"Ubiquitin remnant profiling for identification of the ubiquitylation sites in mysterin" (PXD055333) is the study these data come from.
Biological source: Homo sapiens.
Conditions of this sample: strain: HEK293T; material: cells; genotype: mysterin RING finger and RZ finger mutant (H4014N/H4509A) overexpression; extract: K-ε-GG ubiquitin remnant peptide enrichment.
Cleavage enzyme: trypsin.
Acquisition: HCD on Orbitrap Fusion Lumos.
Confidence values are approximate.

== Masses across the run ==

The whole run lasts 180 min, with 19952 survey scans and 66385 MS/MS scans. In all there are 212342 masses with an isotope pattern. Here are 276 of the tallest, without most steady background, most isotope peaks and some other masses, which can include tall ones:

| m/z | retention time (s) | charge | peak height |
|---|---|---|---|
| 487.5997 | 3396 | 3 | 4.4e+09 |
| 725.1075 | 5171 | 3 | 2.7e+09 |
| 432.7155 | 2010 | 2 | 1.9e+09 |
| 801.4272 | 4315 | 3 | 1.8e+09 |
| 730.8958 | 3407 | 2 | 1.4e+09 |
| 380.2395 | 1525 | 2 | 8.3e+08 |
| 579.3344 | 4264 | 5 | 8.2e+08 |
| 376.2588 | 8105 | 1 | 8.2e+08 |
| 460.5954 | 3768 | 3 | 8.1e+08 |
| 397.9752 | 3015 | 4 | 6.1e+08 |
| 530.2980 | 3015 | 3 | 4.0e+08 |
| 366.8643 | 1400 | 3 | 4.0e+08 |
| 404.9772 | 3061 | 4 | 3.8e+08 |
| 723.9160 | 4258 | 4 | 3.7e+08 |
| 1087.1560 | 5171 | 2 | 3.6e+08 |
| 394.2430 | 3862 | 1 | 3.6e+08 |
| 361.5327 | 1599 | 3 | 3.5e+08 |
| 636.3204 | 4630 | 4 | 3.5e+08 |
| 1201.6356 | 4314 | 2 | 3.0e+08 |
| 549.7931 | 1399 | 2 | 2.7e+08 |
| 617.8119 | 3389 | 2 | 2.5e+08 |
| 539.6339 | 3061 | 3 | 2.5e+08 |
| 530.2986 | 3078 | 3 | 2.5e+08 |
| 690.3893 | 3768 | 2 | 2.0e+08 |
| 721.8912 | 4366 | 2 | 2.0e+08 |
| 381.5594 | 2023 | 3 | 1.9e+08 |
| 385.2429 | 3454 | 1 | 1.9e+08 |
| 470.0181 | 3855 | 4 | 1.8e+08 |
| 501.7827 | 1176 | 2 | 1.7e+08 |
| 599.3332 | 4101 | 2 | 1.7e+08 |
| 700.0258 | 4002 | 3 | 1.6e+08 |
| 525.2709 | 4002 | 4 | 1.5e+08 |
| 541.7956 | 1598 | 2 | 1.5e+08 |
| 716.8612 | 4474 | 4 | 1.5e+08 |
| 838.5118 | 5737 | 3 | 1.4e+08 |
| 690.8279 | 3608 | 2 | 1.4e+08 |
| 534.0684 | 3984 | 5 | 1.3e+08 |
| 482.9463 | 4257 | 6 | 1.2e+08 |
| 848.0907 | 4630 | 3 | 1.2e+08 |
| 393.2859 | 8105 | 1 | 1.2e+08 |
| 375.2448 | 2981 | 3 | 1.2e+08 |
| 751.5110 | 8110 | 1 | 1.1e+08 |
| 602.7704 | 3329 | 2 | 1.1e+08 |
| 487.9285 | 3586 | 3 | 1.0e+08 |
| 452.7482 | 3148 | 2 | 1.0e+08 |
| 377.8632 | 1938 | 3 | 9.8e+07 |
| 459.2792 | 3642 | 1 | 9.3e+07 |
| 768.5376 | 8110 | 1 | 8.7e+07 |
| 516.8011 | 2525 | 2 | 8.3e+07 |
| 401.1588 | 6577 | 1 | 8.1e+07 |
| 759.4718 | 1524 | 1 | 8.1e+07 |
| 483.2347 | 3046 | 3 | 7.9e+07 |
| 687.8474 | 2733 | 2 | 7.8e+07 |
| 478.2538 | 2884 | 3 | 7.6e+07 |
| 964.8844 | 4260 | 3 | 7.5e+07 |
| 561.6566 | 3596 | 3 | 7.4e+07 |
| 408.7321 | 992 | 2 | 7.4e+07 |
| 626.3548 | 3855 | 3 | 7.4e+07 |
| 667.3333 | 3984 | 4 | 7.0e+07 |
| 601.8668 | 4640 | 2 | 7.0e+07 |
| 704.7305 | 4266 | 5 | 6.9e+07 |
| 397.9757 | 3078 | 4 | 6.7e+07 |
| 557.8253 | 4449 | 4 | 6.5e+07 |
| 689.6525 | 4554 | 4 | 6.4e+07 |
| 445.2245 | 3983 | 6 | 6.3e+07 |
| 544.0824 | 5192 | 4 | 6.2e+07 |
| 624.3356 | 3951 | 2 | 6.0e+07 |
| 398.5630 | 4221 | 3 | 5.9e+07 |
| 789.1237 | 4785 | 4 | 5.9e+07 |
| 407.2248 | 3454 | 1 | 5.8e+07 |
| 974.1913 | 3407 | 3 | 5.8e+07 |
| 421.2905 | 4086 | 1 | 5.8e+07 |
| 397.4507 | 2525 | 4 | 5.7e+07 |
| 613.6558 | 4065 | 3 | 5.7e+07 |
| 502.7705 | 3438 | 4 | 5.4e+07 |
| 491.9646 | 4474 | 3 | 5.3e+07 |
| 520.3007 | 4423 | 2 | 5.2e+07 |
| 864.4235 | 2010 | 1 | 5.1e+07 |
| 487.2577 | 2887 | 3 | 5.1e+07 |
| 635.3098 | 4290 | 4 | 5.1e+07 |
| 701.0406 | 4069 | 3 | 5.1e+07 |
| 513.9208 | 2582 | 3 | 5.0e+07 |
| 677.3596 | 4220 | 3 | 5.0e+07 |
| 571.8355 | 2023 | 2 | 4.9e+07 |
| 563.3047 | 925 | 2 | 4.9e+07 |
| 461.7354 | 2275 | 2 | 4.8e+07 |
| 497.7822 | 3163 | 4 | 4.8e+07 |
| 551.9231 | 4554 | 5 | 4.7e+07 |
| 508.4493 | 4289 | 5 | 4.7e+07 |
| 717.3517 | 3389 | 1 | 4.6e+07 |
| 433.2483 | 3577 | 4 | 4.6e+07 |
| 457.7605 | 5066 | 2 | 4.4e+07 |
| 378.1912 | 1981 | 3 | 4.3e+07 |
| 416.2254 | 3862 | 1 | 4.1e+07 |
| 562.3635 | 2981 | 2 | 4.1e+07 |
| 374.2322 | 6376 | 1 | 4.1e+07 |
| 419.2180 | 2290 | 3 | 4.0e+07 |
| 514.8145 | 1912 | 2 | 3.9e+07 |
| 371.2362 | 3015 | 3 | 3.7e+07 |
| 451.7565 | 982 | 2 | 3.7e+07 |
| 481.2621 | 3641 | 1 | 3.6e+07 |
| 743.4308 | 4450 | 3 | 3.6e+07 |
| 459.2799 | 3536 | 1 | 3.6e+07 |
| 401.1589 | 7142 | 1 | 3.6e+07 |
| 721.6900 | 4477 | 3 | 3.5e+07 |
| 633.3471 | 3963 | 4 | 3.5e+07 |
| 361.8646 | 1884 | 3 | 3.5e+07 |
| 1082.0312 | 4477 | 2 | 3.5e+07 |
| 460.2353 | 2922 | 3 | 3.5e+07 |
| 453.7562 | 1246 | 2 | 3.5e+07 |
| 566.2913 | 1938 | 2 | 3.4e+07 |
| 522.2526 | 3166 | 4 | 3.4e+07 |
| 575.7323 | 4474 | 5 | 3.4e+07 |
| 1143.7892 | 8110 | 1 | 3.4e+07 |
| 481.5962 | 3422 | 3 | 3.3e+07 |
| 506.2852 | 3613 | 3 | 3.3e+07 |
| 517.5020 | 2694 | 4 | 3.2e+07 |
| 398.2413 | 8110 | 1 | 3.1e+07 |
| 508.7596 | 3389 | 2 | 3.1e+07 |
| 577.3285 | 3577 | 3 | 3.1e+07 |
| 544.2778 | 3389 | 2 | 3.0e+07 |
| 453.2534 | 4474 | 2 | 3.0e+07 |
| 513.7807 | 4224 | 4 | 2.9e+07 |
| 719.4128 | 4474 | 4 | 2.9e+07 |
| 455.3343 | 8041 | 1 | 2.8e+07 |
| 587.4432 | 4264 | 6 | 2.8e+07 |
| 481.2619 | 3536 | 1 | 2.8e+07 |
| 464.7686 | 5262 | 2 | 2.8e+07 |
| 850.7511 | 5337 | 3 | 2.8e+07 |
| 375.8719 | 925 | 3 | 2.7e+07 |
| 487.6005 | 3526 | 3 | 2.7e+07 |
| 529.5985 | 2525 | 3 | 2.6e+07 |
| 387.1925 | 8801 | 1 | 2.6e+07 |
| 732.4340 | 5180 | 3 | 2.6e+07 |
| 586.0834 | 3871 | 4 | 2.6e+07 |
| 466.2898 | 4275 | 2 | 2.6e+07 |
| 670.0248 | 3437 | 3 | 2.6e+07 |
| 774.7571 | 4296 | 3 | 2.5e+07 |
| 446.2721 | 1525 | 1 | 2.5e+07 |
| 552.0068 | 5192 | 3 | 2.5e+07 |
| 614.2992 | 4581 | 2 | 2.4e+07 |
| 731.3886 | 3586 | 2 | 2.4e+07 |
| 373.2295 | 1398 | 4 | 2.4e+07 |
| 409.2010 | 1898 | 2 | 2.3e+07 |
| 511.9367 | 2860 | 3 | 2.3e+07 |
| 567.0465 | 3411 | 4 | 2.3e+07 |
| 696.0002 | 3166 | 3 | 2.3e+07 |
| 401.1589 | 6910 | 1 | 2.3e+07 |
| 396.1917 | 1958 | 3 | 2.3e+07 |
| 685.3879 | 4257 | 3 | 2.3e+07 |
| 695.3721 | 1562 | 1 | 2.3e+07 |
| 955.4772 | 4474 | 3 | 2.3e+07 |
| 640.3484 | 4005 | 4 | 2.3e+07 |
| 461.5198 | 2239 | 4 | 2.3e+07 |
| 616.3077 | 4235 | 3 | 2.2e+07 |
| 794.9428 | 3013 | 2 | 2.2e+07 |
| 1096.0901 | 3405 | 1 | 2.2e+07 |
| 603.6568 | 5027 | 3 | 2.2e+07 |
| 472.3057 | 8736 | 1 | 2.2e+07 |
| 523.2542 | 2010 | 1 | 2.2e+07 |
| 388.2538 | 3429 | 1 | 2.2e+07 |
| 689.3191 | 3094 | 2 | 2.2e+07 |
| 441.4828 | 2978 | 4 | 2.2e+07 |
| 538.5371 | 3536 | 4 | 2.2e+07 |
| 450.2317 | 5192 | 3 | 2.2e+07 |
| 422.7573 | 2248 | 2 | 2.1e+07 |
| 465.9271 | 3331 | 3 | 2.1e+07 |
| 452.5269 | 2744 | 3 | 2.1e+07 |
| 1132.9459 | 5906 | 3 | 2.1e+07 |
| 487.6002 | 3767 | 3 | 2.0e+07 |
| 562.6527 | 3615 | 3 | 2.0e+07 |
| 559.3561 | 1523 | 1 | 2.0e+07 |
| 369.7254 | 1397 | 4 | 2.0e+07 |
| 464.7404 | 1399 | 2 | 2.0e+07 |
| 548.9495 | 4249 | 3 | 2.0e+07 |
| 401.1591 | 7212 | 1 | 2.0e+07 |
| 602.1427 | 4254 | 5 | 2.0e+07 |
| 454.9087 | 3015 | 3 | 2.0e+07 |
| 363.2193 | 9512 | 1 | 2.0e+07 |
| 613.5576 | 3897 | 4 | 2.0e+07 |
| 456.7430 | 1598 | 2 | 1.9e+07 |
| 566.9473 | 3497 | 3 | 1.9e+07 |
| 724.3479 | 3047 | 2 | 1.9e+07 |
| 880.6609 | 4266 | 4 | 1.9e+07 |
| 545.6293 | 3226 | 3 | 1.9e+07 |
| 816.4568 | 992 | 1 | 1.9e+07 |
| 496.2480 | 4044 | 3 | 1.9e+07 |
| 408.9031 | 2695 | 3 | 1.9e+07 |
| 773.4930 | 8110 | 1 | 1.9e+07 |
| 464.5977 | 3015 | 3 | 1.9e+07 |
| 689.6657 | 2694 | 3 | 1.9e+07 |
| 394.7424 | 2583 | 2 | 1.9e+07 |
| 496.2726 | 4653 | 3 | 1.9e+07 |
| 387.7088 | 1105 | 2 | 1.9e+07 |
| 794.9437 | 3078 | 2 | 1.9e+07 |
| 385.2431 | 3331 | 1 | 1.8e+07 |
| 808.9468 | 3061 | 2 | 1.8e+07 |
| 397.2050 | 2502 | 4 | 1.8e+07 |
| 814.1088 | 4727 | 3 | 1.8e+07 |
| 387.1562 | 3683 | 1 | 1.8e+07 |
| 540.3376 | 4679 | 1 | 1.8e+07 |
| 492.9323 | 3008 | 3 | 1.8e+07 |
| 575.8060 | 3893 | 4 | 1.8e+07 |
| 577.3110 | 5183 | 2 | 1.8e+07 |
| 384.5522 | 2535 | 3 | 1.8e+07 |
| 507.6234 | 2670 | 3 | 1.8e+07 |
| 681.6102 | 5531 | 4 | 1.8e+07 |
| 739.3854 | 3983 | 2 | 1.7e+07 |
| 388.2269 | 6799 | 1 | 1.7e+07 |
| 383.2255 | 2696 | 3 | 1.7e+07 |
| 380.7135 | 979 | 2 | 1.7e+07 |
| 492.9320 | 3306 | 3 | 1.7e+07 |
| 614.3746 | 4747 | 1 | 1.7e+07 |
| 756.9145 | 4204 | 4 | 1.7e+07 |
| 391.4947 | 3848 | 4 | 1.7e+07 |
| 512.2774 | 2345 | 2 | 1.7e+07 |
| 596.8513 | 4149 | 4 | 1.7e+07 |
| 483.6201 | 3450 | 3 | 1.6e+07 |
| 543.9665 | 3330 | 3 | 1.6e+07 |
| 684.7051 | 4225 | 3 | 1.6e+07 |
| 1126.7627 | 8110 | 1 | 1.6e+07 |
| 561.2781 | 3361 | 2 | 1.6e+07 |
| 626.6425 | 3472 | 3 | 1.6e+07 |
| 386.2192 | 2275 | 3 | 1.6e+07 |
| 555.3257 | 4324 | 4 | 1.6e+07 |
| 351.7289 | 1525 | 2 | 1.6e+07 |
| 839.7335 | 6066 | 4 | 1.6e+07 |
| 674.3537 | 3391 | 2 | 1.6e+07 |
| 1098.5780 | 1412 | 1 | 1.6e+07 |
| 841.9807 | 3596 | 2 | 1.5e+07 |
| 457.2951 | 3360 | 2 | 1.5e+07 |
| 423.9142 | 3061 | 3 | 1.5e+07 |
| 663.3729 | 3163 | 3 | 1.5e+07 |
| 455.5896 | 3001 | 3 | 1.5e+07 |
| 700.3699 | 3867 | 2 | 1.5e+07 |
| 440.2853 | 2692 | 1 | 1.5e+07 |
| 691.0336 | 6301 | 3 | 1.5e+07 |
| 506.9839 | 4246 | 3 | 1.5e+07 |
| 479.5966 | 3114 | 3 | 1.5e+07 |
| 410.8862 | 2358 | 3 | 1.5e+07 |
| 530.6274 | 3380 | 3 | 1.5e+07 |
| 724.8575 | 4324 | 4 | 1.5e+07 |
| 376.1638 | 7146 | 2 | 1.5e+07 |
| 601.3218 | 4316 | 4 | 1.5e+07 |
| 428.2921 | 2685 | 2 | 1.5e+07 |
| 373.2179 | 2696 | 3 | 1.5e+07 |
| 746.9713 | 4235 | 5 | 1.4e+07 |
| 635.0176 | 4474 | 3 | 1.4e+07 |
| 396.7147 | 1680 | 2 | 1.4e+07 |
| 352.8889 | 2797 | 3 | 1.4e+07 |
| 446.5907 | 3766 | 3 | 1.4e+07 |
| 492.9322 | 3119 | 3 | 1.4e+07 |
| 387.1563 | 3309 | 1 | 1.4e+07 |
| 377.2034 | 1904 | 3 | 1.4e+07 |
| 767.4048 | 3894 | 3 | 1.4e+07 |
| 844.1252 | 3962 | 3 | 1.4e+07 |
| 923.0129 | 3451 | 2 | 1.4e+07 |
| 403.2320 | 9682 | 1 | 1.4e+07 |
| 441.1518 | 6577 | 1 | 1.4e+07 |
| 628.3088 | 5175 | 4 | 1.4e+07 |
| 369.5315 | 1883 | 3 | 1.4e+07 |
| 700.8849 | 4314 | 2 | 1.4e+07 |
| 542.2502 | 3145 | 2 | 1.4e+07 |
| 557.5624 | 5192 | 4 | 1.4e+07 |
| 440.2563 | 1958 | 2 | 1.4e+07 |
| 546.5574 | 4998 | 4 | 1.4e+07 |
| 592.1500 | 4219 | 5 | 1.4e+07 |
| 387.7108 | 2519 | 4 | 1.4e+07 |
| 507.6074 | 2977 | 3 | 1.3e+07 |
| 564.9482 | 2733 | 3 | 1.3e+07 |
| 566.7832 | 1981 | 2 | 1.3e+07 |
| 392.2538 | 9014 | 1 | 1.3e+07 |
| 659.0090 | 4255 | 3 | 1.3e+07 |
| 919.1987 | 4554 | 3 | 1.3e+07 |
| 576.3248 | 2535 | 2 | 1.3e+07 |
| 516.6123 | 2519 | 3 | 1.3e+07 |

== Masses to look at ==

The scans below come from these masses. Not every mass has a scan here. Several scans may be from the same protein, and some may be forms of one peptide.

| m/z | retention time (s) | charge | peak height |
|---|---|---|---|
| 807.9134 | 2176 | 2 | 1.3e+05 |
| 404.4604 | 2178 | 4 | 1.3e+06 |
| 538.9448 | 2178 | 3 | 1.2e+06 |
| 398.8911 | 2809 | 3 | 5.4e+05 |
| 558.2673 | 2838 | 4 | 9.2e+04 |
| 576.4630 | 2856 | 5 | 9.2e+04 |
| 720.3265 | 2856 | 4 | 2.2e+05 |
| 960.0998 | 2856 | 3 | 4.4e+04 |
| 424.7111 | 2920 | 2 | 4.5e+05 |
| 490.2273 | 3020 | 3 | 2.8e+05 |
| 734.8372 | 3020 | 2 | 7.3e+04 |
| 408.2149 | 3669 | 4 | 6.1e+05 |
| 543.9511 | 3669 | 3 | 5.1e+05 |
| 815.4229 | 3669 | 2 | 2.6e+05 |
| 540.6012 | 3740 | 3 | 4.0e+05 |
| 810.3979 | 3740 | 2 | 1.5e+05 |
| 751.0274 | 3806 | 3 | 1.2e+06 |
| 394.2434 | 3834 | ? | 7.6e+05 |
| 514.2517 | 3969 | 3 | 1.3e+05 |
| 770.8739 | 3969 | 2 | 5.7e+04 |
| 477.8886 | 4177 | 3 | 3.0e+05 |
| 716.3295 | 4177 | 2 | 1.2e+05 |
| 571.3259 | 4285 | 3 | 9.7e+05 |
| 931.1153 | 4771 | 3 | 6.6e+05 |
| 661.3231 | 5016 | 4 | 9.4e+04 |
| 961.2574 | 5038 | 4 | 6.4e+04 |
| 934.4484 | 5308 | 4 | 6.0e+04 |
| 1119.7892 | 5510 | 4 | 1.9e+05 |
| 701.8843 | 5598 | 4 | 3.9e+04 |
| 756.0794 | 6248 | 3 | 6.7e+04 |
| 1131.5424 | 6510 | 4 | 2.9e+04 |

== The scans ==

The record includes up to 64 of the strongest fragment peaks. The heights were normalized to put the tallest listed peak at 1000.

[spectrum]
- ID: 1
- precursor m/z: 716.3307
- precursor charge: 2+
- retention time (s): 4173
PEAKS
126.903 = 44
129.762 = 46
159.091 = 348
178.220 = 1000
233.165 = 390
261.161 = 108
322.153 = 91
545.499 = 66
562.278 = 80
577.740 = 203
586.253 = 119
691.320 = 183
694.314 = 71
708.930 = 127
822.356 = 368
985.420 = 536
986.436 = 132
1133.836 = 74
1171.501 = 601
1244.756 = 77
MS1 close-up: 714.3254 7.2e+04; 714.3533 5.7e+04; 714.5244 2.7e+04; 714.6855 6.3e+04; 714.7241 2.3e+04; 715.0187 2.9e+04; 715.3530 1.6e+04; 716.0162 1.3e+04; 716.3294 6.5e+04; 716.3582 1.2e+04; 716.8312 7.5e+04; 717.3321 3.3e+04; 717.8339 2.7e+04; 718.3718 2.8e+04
Suggested sequence: FIWYMEYSHR (prob. 0.99)
Protein: Heme A synthase COX15 (COX15, Q7KZN9)
Explained peaks: 159.091 [imm W] | 233.165 [a2] | 261.161 [b2] | 562.278 [y4] | 577.740 [y8-NH3++] | 586.253 [y8++] | 691.320 [y5] | 822.356 [y6] | 985.420 [y7] | 1171.501 [y8]

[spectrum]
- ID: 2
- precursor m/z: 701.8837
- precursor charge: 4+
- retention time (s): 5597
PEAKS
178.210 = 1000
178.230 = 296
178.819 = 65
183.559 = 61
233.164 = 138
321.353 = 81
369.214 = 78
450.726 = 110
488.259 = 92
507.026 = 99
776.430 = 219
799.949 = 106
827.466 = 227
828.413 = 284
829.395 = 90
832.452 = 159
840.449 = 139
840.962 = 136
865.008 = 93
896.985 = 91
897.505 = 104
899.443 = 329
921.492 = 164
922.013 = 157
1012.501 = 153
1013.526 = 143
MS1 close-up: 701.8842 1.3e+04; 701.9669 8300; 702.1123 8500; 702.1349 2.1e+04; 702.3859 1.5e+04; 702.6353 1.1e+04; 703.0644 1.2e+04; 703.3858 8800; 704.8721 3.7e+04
Suggested sequence: not identified

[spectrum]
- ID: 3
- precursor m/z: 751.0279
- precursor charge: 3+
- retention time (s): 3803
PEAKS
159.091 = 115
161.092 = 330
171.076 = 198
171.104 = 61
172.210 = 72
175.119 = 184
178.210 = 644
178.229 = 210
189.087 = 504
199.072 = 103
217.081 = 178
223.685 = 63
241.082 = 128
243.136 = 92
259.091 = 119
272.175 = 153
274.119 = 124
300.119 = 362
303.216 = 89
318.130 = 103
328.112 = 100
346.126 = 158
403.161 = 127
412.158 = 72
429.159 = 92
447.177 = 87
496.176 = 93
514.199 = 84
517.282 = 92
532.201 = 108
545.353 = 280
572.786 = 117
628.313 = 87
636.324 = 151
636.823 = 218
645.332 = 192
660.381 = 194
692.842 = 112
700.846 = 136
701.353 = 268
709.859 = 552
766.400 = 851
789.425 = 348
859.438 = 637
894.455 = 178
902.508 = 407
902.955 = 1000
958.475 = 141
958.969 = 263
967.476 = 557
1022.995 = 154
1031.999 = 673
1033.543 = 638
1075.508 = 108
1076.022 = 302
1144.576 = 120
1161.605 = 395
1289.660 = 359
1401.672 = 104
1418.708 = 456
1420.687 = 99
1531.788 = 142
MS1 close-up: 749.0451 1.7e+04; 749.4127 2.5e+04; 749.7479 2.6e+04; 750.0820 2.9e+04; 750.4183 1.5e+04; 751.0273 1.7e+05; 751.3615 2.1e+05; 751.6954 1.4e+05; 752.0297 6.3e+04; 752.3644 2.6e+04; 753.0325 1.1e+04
Suggested sequence: TSEESWIEQQMLEDK[GG]KR (prob. 0.80); TSEESWIEQQMLEDKK[GG]R (prob. 0.15)
These differ only in where the modification sits.
Protein: OTU domain-containing protein 5 (OTUD5, Q96G74)
Explained peaks (best match): 159.091 [imm W] | 161.092 [a2] | 171.076 [b2-H2O] | 175.119 [y1] | 189.087 [b2] | 199.072 [int SE-H2O] | 217.081 [int SE] | 241.082 [int EE-H2O] | 243.136 [int IE] | 259.091 [int EE] | 274.119 [int SW] | 300.119 [b3-H2O] | 303.216 [y2] | 318.130 [b3] | 328.112 [int SEE-H2O] | 346.126 [int SEE] | 403.161 [int ESW] | 429.159 [b4-H2O] | 447.177 [b4] | 517.282 [y7++] | 532.201 [int EESW] | 545.353 [y3] | 572.786 [y8-NH3++] | 636.324 [y9-H2O++] | 636.823 [y9-NH3++] | 645.332 [y9++] | 660.381 [y4] | 700.846 [y10-H2O++] | 701.353 [y10-NH3++] | 709.859 [y10++] | 766.400 [y11++] | 789.425 [y5] | 859.438 [y12++] | 894.455 [y13-NH3++] | 902.508 [y6] | 902.955 [y13++] | 958.475 [y14-H2O++] | 958.969 [y14-NH3++] | 967.476 [y14++] | 1022.995 [y15-H2O++] | 1031.999 [y15++] | 1033.543 [y7] | 1075.508 [y16++] | 1144.576 [y8-NH3] | 1161.605 [y8] | 1289.660 [y9] | 1401.672 [y10-NH3] | 1418.708 [y10] | 1531.788 [y11]

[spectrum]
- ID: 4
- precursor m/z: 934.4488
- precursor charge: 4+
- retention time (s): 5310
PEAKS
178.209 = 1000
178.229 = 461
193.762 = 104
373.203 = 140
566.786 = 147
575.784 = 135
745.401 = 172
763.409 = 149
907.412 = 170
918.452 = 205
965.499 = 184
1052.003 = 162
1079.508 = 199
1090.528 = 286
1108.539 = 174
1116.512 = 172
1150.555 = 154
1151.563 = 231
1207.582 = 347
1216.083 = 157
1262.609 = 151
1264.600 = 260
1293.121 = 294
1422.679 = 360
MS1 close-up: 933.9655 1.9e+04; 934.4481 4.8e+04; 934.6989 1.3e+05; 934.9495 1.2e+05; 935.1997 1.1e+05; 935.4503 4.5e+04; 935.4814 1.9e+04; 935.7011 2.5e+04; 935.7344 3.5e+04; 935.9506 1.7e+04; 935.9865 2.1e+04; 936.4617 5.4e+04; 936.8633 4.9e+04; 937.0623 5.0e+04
Suggested sequence: HTGPGILSMANAGPNTNGSQFFIC[Carbamidomethyl]TAK[GG]TEWLDGK (prob. 0.55); another sequence or form (prob. 0.45)
Protein: Peptidyl-prolyl cis-trans isomerase A (PPIA, P62937), if the peptide is right
Explained peaks: 373.203 [b8-H2O++] | 566.786 [b12-H2O++] | 575.784 [b12++] | 745.401 [b8-H2O] | 763.409 [b8] | 965.499 [b10] | 1108.539 [y18++] | 1150.555 [b12] | 1207.582 [b13] | 1216.083 [y20++] | 1264.600 [y21++] | 1293.121 [y22++] | 1422.679 [y11]

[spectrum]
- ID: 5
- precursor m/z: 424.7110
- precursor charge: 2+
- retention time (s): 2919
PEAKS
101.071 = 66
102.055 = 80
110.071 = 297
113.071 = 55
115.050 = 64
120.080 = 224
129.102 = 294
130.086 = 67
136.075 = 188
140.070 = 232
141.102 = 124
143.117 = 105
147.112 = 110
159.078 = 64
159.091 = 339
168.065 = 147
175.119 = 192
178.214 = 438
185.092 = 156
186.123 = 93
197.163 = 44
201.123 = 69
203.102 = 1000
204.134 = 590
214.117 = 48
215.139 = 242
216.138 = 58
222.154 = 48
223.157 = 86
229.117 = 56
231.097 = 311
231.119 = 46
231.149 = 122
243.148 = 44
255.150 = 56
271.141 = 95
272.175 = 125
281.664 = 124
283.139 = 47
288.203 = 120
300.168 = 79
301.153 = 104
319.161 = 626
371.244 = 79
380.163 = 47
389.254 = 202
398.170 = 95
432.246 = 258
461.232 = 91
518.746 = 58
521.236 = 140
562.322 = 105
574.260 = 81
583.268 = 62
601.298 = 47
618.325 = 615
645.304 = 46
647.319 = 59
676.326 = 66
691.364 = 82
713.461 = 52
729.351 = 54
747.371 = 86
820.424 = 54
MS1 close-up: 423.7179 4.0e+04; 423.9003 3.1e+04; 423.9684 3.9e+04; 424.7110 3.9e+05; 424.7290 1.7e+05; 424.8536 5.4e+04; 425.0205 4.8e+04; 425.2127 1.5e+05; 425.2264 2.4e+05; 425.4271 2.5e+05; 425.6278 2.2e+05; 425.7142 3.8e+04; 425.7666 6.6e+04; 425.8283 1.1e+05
Suggested sequence: TEWLDGK (prob. 0.99)
Protein: Peptidyl-prolyl cis-trans isomerase A (PPIA, P62937) (or a close relative)
Explained peaks: 102.055 [imm E] | 129.102 [y1-H2O] | 130.086 [y1-NH3] | 147.112 [y1] | 159.091 [imm W] | 186.123 [y2-H2O] | 201.123 [int LD-CO] | 203.102 [a2] | 204.134 [y2] | 229.117 [int LD] | 231.097 [b2] | 272.175 [int WL-CO] | 300.168 [int WL] | 301.153 [y3-H2O] | 319.161 [y3] | 432.246 [y4] | 601.298 [y5-NH3] | 618.325 [y5] | 729.351 [y6-H2O] | 747.371 [y6]

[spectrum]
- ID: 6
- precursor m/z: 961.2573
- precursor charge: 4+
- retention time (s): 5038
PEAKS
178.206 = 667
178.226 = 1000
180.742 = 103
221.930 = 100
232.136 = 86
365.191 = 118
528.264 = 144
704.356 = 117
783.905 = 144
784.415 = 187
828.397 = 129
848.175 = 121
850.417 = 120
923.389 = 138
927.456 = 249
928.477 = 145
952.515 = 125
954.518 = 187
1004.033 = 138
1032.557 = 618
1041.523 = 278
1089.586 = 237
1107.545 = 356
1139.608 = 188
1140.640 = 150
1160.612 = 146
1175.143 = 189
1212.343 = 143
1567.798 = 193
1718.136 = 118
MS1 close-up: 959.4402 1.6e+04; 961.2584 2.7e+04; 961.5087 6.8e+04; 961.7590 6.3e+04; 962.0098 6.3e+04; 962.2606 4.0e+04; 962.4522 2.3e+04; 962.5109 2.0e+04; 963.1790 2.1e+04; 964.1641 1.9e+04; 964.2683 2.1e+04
Suggested sequence: NIHYNSVVNPNK[GG]ATIGVGLGLPSFKPGFAEQSLMK (prob. 0.55); NIHYNSVVNPNKATIGVGLGLPSFK[GG]PGFAEQSLMK (prob. 0.05); another sequence or form (prob. 0.40)
These differ only in where the modification sits.
Protein: OTU domain-containing protein 5 (OTUD5, Q96G74), if the peptide is right
Explained peaks (best match): 365.191 [b3] | 528.264 [b4] | 783.905 [y14++] | 828.397 [b7] | 927.456 [b8] | 1041.523 [b9] | 1107.545 [y10]

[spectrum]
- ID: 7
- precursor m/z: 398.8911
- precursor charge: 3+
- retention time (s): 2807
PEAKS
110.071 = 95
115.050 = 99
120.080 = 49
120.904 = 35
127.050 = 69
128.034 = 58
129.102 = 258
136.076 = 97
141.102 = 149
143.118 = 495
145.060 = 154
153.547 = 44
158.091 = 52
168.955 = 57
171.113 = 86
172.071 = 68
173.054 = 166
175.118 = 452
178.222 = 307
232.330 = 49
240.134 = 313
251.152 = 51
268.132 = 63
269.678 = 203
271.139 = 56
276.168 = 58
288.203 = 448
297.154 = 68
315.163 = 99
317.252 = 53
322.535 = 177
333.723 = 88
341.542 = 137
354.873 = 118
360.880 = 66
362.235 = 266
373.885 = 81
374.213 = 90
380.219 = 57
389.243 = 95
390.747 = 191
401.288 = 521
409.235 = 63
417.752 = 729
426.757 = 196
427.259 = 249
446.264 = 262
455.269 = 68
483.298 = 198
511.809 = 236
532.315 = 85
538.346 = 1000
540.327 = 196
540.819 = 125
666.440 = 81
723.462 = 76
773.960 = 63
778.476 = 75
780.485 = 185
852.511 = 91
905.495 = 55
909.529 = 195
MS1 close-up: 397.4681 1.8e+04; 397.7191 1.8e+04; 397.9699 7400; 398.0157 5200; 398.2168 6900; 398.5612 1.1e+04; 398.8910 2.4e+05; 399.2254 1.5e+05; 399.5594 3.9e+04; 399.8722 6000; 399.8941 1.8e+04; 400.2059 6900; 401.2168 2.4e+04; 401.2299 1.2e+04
Suggested sequence: not identified

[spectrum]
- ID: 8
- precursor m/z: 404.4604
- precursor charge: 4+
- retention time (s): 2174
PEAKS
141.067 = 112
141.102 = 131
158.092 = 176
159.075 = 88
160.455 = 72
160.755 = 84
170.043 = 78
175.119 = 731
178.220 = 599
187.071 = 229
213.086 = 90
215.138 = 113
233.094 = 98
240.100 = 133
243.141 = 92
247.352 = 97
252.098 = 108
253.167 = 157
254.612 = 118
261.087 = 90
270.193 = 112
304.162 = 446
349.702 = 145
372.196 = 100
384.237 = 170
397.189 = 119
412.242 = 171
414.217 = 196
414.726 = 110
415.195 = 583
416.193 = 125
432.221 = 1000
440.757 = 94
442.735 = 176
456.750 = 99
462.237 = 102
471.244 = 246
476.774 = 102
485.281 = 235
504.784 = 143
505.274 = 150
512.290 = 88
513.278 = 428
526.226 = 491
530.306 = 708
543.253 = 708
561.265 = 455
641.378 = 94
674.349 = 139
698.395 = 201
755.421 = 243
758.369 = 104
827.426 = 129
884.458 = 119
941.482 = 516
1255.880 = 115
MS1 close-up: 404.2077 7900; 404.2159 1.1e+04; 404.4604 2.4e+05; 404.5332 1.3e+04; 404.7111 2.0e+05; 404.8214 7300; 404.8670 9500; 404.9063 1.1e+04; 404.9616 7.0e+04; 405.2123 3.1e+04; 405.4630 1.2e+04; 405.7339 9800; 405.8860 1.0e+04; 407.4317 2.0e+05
Suggested sequence: IRNEK[GG]GEIEQER (prob. 0.99)
Protein: Plasma membrane calcium-transporting ATPase 1 (ATP2B1, P20020) (or a close relative)
Explained peaks: 158.092 [y1-NH3] | 159.075 [int GE-CO] | 175.119 [y1] | 187.071 [int GE] | 253.167 [b2-NH3] | 270.193 [b2] | 304.162 [y2] | 384.237 [b3] | 415.195 [y3-NH3] | 432.221 [y3] | 462.237 [b7-H2O++] | 471.244 [b7++] | 485.281 [a4] | 513.278 [b4] | 543.253 [y4-H2O] | 561.265 [y4] | 674.349 [y5] | 755.421 [b5] | 941.482 [b7]

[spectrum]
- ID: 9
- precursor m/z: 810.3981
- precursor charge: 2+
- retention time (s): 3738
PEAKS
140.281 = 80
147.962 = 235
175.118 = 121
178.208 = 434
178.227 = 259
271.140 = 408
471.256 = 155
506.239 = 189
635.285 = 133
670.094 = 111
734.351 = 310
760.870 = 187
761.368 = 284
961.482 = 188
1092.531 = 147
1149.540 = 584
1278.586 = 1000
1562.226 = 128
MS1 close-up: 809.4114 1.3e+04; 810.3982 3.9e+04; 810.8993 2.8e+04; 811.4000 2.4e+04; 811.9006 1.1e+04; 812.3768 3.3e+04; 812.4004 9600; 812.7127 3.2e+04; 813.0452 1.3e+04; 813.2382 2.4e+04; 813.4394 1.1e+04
Suggested sequence: VK[GG]EGMNIVEAMER (prob. 0.99)
Protein: Peptidyl-prolyl cis-trans isomerase A (PPIA, P62937)
Explained peaks: 175.118 [y1] | 471.256 [b3] | 506.239 [y4] | 635.285 [y5] | 734.351 [y6] | 760.870 [y12++] | 761.368 [y12++ iso1] | 961.482 [y8] | 1092.531 [y9] | 1149.540 [y10] | 1278.586 [y11]

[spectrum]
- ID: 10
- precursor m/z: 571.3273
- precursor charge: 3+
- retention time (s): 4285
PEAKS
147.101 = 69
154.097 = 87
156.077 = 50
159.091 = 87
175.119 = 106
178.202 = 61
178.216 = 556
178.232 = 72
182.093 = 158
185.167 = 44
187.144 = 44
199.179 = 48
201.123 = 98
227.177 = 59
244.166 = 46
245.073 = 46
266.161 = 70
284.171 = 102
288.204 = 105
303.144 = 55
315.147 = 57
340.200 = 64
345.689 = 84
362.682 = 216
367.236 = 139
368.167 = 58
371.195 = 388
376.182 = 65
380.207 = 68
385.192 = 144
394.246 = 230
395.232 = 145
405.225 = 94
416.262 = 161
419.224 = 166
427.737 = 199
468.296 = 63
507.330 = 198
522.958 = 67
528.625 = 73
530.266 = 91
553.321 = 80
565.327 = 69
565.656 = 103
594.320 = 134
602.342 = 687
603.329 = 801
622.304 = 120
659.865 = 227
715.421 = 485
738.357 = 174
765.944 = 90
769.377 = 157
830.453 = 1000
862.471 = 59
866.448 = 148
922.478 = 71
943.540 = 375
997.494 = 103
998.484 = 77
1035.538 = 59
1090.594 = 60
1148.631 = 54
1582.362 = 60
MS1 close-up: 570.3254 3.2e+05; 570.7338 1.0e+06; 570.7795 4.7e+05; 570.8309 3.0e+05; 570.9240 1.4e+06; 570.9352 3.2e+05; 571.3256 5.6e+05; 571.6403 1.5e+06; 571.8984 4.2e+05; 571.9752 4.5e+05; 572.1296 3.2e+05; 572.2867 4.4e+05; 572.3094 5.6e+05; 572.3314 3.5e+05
Suggested sequence: unidentified

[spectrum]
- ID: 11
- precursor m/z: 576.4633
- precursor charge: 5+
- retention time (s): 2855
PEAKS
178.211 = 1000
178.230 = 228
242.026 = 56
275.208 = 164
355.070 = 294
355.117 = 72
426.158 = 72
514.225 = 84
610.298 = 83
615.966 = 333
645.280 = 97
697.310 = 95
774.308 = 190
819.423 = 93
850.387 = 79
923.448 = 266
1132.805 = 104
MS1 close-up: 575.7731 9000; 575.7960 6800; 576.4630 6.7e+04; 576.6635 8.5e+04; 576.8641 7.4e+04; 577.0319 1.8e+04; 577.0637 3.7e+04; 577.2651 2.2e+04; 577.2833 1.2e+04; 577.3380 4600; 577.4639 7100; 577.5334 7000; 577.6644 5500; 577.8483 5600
Suggested sequence: AQDGAAMEMQPLK[GG]SEEGGDGDEKDKK (prob. 0.55); another sequence or form (prob. 0.45)
Protein: Plasma membrane calcium-transporting ATPase 1 (ATP2B1, P20020), if the peptide is right
Explained peaks: 275.208 [y2] | 426.158 [b5-NH3] | 514.225 [b6] | 615.966 [y16+++] | 645.280 [y12-NH3++] | 697.310 [y13++] | 774.308 [b8] | 819.423 [y7] | 923.448 [y16++]

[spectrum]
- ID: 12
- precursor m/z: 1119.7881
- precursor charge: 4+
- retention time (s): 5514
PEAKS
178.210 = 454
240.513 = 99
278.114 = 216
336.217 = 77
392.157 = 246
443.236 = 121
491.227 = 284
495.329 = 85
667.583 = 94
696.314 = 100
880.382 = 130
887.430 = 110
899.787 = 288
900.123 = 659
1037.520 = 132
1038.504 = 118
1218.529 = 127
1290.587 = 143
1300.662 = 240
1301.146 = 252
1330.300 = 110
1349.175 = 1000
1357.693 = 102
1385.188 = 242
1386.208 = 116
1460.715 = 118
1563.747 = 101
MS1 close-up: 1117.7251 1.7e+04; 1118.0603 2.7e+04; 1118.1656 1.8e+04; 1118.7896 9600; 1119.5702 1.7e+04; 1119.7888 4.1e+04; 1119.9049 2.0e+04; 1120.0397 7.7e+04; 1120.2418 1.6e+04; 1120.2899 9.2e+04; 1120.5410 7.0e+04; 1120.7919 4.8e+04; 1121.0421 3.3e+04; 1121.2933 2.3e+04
Suggested sequence: none found

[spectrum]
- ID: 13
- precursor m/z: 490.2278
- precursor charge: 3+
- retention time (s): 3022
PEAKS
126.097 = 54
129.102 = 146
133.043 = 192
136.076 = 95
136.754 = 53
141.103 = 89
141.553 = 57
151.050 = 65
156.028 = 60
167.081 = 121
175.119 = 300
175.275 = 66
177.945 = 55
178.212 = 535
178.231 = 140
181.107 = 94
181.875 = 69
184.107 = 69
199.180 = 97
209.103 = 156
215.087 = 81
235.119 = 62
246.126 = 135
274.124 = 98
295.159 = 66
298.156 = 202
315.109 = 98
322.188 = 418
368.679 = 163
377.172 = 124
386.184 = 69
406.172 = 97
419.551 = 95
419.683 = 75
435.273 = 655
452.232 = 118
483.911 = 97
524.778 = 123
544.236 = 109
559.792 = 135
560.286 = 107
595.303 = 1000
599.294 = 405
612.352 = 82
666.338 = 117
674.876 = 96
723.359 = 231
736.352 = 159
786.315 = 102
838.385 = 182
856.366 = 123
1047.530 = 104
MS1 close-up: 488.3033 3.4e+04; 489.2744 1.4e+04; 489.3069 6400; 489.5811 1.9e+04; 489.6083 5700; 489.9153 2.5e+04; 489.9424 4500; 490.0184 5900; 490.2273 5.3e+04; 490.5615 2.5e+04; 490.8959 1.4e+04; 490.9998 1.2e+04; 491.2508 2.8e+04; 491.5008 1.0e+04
Suggested sequence: QMK[GG]EDGAC[Carbamidomethyl]LFR (prob. 0.99)
Protein: OTU domain-containing protein 5 (OTUD5, Q96G74)
Explained peaks: 133.043 [imm C(cam)] | 175.119 [y1] | 246.126 [int C[Carbamidomethyl]L-CO] | 274.124 [int C[Carbamidomethyl]L] | 298.156 [y4++] | 322.188 [y2] | 435.273 [y3] | 544.236 [int K[GG]EDG] | 595.303 [y4] | 666.338 [y5] | 723.359 [y6] | 786.315 [b6-NH3] | 838.385 [y7] | 856.366 [b7-H2O]

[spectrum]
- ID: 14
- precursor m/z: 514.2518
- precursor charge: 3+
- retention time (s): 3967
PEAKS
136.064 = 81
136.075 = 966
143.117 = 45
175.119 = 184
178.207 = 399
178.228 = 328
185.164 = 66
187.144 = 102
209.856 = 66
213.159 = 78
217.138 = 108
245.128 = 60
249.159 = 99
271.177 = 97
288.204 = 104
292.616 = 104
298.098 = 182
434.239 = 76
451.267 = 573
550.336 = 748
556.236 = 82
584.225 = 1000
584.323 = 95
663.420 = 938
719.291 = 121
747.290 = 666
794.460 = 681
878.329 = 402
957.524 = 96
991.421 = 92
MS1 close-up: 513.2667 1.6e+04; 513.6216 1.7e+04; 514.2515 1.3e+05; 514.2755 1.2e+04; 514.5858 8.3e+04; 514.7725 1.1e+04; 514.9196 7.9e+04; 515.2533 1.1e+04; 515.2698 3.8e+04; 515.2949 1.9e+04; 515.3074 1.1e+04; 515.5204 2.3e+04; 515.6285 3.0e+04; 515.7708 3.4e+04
Suggested sequence: HC[Carbamidomethyl]TNAYMLVYIR (prob. 0.99)
Protein: Ubiquitin carboxyl-terminal hydrolase 7 (USP7, Q93009)
Explained peaks: 136.075 [imm Y] | 175.119 [y1] | 185.164 [int LV-CO] | 213.159 [int LV] | 271.177 [y2-NH3] | 288.204 [y2] | 292.616 [b5++] | 298.098 [b2] | 434.239 [y3-NH3] | 451.267 [y3] | 550.336 [y4] | 584.225 [b5] | 663.420 [y5] | 719.291 [a6] | 747.290 [b6] | 794.460 [y6] | 878.329 [b7] | 957.524 [y7] | 991.421 [b8]

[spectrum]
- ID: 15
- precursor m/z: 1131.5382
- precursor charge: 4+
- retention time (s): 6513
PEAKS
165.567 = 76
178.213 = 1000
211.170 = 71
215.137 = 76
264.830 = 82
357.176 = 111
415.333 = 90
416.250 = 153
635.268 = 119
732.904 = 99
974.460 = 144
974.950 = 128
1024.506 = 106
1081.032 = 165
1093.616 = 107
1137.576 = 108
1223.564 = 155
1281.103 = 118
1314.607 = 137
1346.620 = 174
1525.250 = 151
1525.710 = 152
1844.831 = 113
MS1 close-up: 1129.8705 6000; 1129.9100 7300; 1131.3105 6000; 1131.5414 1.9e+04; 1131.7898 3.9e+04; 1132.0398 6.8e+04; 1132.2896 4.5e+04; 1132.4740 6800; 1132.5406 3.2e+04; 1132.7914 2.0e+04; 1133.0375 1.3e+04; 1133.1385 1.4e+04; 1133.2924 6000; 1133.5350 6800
Suggested sequence: IQDYDVSLDK[GG]ALDELMDGDIIVFQKDDPENDNSELPTAK (prob. 0.30); IQDYDVSLDKALDELMDGDIIVFQK[GG]DDPENDNSELPTAK (prob. 0.30); another sequence or form (prob. 0.40)
These differ only in where the modification sits.
Protein: Ubiquitin carboxyl-terminal hydrolase 7 (USP7, Q93009), if the peptide is right
Explained peaks (best match): 357.176 [b3] | 416.250 [y4] | 635.268 [b5] | 974.460 [y9] | 1314.607 [y12]

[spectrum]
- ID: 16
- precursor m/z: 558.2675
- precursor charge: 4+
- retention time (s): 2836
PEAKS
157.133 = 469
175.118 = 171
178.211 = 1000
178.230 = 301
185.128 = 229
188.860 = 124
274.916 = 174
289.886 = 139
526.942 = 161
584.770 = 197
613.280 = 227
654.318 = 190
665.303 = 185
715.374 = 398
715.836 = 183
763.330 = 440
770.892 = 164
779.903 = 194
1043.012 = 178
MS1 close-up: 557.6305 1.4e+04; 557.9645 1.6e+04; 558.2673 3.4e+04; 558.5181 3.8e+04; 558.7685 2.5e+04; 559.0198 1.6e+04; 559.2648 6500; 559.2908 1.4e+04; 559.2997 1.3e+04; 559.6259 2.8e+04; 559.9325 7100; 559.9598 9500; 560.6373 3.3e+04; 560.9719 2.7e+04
Suggested sequence: ALSTGEK[GG]GFGYK[GG]GSC[Carbamidomethyl]FHR (prob. 0.35); another sequence or form (prob. 0.65)
Protein: Peptidyl-prolyl cis-trans isomerase A (PPIA, P62937), if the peptide is right
Explained peaks: 157.133 [a2] | 175.118 [y1] | 185.128 [b2] | 584.770 [y8++] | 613.280 [y9++] | 763.330 [y6]

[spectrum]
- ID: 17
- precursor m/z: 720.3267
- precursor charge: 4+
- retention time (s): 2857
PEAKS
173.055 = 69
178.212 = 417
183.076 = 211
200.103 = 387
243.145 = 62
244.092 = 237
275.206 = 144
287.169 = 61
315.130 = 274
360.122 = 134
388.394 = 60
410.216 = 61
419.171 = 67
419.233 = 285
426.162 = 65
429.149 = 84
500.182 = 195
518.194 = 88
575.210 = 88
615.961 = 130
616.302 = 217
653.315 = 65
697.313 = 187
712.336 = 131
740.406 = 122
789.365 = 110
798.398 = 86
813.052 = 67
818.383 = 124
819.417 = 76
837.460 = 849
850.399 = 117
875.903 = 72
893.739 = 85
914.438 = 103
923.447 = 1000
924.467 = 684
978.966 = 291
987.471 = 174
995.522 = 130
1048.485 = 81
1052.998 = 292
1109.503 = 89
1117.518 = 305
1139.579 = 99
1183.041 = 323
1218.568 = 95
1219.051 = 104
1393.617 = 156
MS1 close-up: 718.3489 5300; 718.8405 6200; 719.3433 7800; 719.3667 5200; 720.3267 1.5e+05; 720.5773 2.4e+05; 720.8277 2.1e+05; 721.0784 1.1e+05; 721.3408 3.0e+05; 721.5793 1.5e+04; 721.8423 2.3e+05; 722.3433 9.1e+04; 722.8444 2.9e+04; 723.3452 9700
Suggested sequence: AQDGAAMEMQPLK[GG]SEEGGDGDEKDKK (prob. 0.99)
Protein: Plasma membrane calcium-transporting ATPase 1 (ATP2B1, P20020)
Explained peaks: 173.055 [int DG] | 183.076 [b2-NH3] | 200.103 [b2] | 244.092 [int QD] | 275.206 [y2] | 315.130 [b3] | 410.216 [y7++] | 426.162 [b5-NH3] | 615.961 [y16+++] | 697.313 [y13++] | 798.398 [int PLK[GG]SEE] | 818.383 [y14++] | 819.417 [y7] | 893.739 [y24+++] | 914.438 [y16-H2O++] | 923.447 [y16++] | 978.966 [y17-NH3++] | 987.471 [y17++] | 1048.485 [y10] | 1052.998 [y18++] | 1117.518 [y19++] | 1183.041 [y20++] | 1218.568 [y21++] | 1393.617 [y13]

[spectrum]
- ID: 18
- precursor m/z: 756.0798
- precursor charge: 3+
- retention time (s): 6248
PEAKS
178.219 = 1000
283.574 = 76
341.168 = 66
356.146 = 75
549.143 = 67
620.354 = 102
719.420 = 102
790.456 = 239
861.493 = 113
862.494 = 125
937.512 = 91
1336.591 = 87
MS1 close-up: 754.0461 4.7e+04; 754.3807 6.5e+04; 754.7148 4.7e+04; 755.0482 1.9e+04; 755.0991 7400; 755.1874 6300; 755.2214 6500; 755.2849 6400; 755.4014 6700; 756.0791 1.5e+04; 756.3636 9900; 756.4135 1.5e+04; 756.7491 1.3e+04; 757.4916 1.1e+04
Suggested sequence: GK[GG]FIYITPEELAAVANFIR (prob. 0.90)
Protein: DDRGK domain-containing protein 1 (DDRGK1, Q96HY6)
Explained peaks: 356.146 [int PEE] | 620.354 [y5] | 719.420 [y6] | 790.456 [y7] | 861.493 [y8] | 862.494 [y8 iso1] | 937.512 [b7]

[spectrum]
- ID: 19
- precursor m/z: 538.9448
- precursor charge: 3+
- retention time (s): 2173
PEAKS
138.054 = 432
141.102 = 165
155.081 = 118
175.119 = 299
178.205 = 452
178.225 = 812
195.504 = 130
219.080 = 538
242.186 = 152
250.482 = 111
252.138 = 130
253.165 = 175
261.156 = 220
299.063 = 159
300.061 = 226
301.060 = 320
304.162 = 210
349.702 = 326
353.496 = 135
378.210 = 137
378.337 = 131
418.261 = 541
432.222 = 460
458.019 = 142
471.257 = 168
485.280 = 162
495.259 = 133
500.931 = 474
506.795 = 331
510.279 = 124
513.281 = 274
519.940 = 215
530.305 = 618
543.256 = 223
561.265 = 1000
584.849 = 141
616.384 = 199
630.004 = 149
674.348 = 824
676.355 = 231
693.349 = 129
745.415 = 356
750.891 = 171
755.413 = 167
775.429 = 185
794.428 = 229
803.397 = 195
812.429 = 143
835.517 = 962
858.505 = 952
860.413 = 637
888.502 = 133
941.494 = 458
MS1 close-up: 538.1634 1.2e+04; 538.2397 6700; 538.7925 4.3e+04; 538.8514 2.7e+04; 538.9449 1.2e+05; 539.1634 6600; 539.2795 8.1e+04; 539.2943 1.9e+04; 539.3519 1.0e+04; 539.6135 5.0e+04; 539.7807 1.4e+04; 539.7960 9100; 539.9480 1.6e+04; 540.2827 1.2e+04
The same neutral mass as scan 8, in a different charge state and at about the same time. The peaks in common include scan 8's b4, b5, b7, y1, y2, y3, y4 and y5.
Suggested sequence: IRNEK[GG]GEIEQER (prob. 0.99)
Protein: Plasma membrane calcium-transporting ATPase 1 (ATP2B1, P20020) (or a close relative)
Explained peaks: 175.119 [y1] | 253.165 [b2-NH3] | 304.162 [y2] | 378.210 [b5++] | 432.222 [y3] | 495.259 [b4-H2O] | 513.281 [b4] | 543.256 [y4-H2O] | 561.265 [y4] | 674.348 [y5] | 755.413 [b5] | 794.428 [b6-H2O] | 803.397 [y6] | 812.429 [b6] | 860.413 [y7] | 941.494 [b7]

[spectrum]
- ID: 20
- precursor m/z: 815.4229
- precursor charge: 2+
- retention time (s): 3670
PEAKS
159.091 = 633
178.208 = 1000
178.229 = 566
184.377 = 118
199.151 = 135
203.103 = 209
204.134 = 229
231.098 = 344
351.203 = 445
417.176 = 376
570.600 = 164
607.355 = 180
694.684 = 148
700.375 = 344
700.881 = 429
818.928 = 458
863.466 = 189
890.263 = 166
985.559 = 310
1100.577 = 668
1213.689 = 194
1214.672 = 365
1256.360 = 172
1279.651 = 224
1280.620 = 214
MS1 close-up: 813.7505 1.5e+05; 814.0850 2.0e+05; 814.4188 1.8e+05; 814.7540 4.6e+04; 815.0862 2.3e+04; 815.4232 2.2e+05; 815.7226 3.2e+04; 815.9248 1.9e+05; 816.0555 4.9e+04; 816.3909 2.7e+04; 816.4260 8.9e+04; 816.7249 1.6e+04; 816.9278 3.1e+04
Against scan 5, this peptide measures about 781.42 Da heavier. Recurring here: that scan's b2 and y2. Moved by the same mass: that scan's y3 to 1100.577 (y9 here), y4 to 1213.689 (y10 here).
Suggested sequence: TEWLDGK[GG]HVVFGK (prob. 0.99)
Protein: Peptidyl-prolyl cis-trans isomerase A (PPIA, P62937)
Explained peaks: 159.091 [imm W] | 203.103 [a2] | 204.134 [y2] | 231.098 [b2] | 351.203 [y3] | 417.176 [b3] | 700.375 [y11++] | 700.881 [y11++ iso1] | 985.559 [y8] | 1100.577 [y9] | 1213.689 [y10] | 1279.651 [b10]

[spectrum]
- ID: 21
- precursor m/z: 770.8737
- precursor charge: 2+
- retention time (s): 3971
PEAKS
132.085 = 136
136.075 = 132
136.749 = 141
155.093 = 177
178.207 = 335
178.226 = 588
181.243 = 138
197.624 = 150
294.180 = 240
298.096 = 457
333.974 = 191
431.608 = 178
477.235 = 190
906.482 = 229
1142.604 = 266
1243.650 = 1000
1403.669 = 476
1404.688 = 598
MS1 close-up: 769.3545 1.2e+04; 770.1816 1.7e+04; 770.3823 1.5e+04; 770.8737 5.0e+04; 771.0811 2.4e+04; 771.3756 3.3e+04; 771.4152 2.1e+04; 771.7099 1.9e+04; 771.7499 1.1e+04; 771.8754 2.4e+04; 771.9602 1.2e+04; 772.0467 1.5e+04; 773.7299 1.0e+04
Suggested sequence: HC[Carbamidomethyl]TNAYMLVYIR (prob. 0.90)
Protein: Ubiquitin carboxyl-terminal hydrolase 7 (USP7, Q93009)
Explained peaks: 136.075 [imm Y] | 298.096 [b2] | 1142.604 [y9] | 1243.650 [y10] | 1403.669 [y11]

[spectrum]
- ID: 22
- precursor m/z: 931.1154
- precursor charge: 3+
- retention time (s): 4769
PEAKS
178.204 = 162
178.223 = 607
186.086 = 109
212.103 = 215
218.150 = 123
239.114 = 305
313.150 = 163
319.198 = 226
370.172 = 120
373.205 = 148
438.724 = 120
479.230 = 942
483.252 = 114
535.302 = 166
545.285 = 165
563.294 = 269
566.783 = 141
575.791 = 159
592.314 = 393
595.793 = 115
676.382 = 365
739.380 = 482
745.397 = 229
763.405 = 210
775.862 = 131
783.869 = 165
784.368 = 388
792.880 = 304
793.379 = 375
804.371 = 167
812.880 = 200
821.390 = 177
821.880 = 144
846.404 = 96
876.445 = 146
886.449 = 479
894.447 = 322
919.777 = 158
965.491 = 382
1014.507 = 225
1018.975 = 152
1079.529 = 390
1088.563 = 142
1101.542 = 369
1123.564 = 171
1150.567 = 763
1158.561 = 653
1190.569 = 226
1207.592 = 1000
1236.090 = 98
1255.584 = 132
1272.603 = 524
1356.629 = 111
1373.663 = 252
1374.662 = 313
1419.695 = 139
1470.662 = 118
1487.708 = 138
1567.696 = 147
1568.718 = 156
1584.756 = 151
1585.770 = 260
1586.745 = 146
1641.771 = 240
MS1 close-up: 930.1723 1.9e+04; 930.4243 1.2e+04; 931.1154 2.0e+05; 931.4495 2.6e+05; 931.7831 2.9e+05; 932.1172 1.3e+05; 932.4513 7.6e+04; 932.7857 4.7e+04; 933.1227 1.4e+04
Suggested sequence: HTGPGILSMANAGPNTNGSQFFIC[Carbamidomethyl]TAK (prob. 0.99)
Protein: Peptidyl-prolyl cis-trans isomerase A (PPIA, P62937)
Explained peaks: 186.086 [int AN] | 212.103 [int PN] | 218.150 [y2] | 239.114 [b2] | 313.150 [int PNT] | 319.198 [y3] | 370.172 [int GPNT] | 373.205 [b8-H2O++] | 438.724 [b9-H2O++] | 479.230 [y4] | 483.252 [b10++] | 535.302 [a6] | 545.285 [b6-H2O] | 563.294 [b6] | 566.783 [b12-H2O++] | 575.791 [b12++] | 592.314 [y5] | 595.793 [b13-NH3++] | 676.382 [b7] | 739.380 [y6] | 745.397 [b8-H2O] | 763.405 [b8] | 783.869 [y14-H2O++] | 784.368 [y14-NH3++] | 792.880 [y14++] | 793.379 [y14++ iso1] | 812.880 [y15-NH3++] | 821.390 [y15++] | 876.445 [b9-H2O] | 886.449 [y7] | 894.447 [b9] | 965.491 [b10] | 1014.507 [y8] | 1079.529 [b11] | 1101.542 [y9] | 1150.567 [b12] | 1158.561 [y10] | 1190.569 [b13-NH3] | 1207.592 [b13] | 1255.584 [y11-NH3] | 1272.603 [y11] | 1356.629 [y12-NH3] | 1373.663 [y12] | 1374.662 [y12 iso1] | 1470.662 [y13-NH3] | 1487.708 [y13] | 1584.756 [y14] | 1585.770 [y14 iso1] | 1641.771 [y15]

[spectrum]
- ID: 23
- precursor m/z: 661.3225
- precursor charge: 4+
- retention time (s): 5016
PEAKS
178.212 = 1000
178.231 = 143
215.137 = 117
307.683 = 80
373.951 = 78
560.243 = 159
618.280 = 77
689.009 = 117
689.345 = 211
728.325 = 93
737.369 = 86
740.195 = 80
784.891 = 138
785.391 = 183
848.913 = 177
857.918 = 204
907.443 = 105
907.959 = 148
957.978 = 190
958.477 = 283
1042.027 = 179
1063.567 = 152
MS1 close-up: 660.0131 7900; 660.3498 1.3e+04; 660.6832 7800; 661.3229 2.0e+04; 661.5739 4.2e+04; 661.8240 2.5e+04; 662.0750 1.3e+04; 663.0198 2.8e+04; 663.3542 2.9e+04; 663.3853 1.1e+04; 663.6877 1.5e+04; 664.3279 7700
Suggested sequence: IEAMDPATVEQQEHWFEK[GG]ALR (prob. 0.90)
Protein: OTU domain-containing protein 5 (OTUD5, Q96G74)
Explained peaks: 215.137 [a2] | 560.243 [b5] | 728.325 [b7] | 784.891 [y11-NH3++] | 785.391 [y11-NH3++ iso1] | 848.913 [y12-H2O++] | 857.918 [y12++] | 907.443 [y13++] | 957.978 [y14++] | 958.477 [y14++ iso1] | 1042.027 [y16++] | 1063.567 [y7]

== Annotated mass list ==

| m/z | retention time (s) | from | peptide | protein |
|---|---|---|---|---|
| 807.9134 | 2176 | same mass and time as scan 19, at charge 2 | IRNEK[GG]GEIEQER | ATP2B1 (or a close relative) |
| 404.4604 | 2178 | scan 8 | IRNEK[GG]GEIEQER | ATP2B1 (or a close relative) |
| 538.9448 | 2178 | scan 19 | IRNEK[GG]GEIEQER | ATP2B1 (or a close relative) |
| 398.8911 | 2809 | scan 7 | unlabelled | - |
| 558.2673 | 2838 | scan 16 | ALSTGEK[GG]GFGYK[GG]GSC[Carbamidomethyl]FHR (only a guess) | PPIA, if the peptide is right |
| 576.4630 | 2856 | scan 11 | AQDGAAMEMQPLK[GG]SEEGGDGDEKDKK (uncertain) | ATP2B1, if the peptide is right |
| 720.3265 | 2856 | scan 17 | AQDGAAMEMQPLK[GG]SEEGGDGDEKDKK | ATP2B1 |
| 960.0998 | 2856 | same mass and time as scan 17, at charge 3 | AQDGAAMEMQPLK[GG]SEEGGDGDEKDKK | ATP2B1 |
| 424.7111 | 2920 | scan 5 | TEWLDGK | PPIA (or a close relative) |
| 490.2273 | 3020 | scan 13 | QMK[GG]EDGAC[Carbamidomethyl]LFR | OTUD5 |
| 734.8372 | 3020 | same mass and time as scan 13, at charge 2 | QMK[GG]EDGAC[Carbamidomethyl]LFR | OTUD5 |
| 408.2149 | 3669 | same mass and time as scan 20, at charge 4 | TEWLDGK[GG]HVVFGK | PPIA |
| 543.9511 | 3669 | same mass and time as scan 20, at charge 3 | TEWLDGK[GG]HVVFGK | PPIA |
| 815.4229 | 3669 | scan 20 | TEWLDGK[GG]HVVFGK | PPIA |
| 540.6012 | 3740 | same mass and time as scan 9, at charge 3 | VK[GG]EGMNIVEAMER | PPIA |
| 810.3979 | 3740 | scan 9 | VK[GG]EGMNIVEAMER | PPIA |
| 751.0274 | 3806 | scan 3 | TSEESWIEQQMLEDK[GG]KR (site uncertain) | OTUD5 |
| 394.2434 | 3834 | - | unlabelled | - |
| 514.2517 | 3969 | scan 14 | HC[Carbamidomethyl]TNAYMLVYIR | USP7 |
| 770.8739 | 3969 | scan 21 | HC[Carbamidomethyl]TNAYMLVYIR | USP7 |
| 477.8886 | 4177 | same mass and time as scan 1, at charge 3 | FIWYMEYSHR | COX15 |
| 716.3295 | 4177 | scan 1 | FIWYMEYSHR | COX15 |
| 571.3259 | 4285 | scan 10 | unlabelled | - |
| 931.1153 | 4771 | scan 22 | HTGPGILSMANAGPNTNGSQFFIC[Carbamidomethyl]TAK | PPIA |
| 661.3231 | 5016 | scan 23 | IEAMDPATVEQQEHWFEK[GG]ALR | OTUD5 |
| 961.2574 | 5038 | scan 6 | NIHYNSVVNPNK[GG]ATIGVGLGLPSFKPGFAEQSLMK (uncertain) | OTUD5, if the peptide is right |
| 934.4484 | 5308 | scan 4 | HTGPGILSMANAGPNTNGSQFFIC[Carbamidomethyl]TAK[GG]TEWLDGK (uncertain) | PPIA, if the peptide is right |
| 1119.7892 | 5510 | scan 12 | unlabelled | - |
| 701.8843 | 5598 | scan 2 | unlabelled | - |
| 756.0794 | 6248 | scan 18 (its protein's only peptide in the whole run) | GK[GG]FIYITPEELAAVANFIR | DDRGK1 (rests on one peptide) |
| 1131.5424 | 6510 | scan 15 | IQDYDVSLDK[GG]ALDELMDGDIIVFQKDDPENDNSELPTAK (only a guess) | USP7, if the peptide is right |

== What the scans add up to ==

- Scans 3, 13 and 23: 3 peptides of OTU domain-containing protein 5 (OTUD5, Q96G74). These scans cover residues 188-208, 217-227 and 371-387 of its 571 residues. Scan 6 may belong here too.
- Scans 5, 9, 20 and 22: 4 peptides of Peptidyl-prolyl cis-trans isomerase A (PPIA, P62937). These scans cover residues 92-144 of its 165 residues. 1 of the peptides could also come from a close relative. Scans 4 and 16 may belong here too.
- Scans 8, 17 and 19: 2 peptides of Plasma membrane calcium-transporting ATPase 1 (ATP2B1, P20020). These scans cover residues 325-350 and 743-754 of its 1220 residues. 1 of the peptides could also come from a close relative. Scan 11 may belong here too.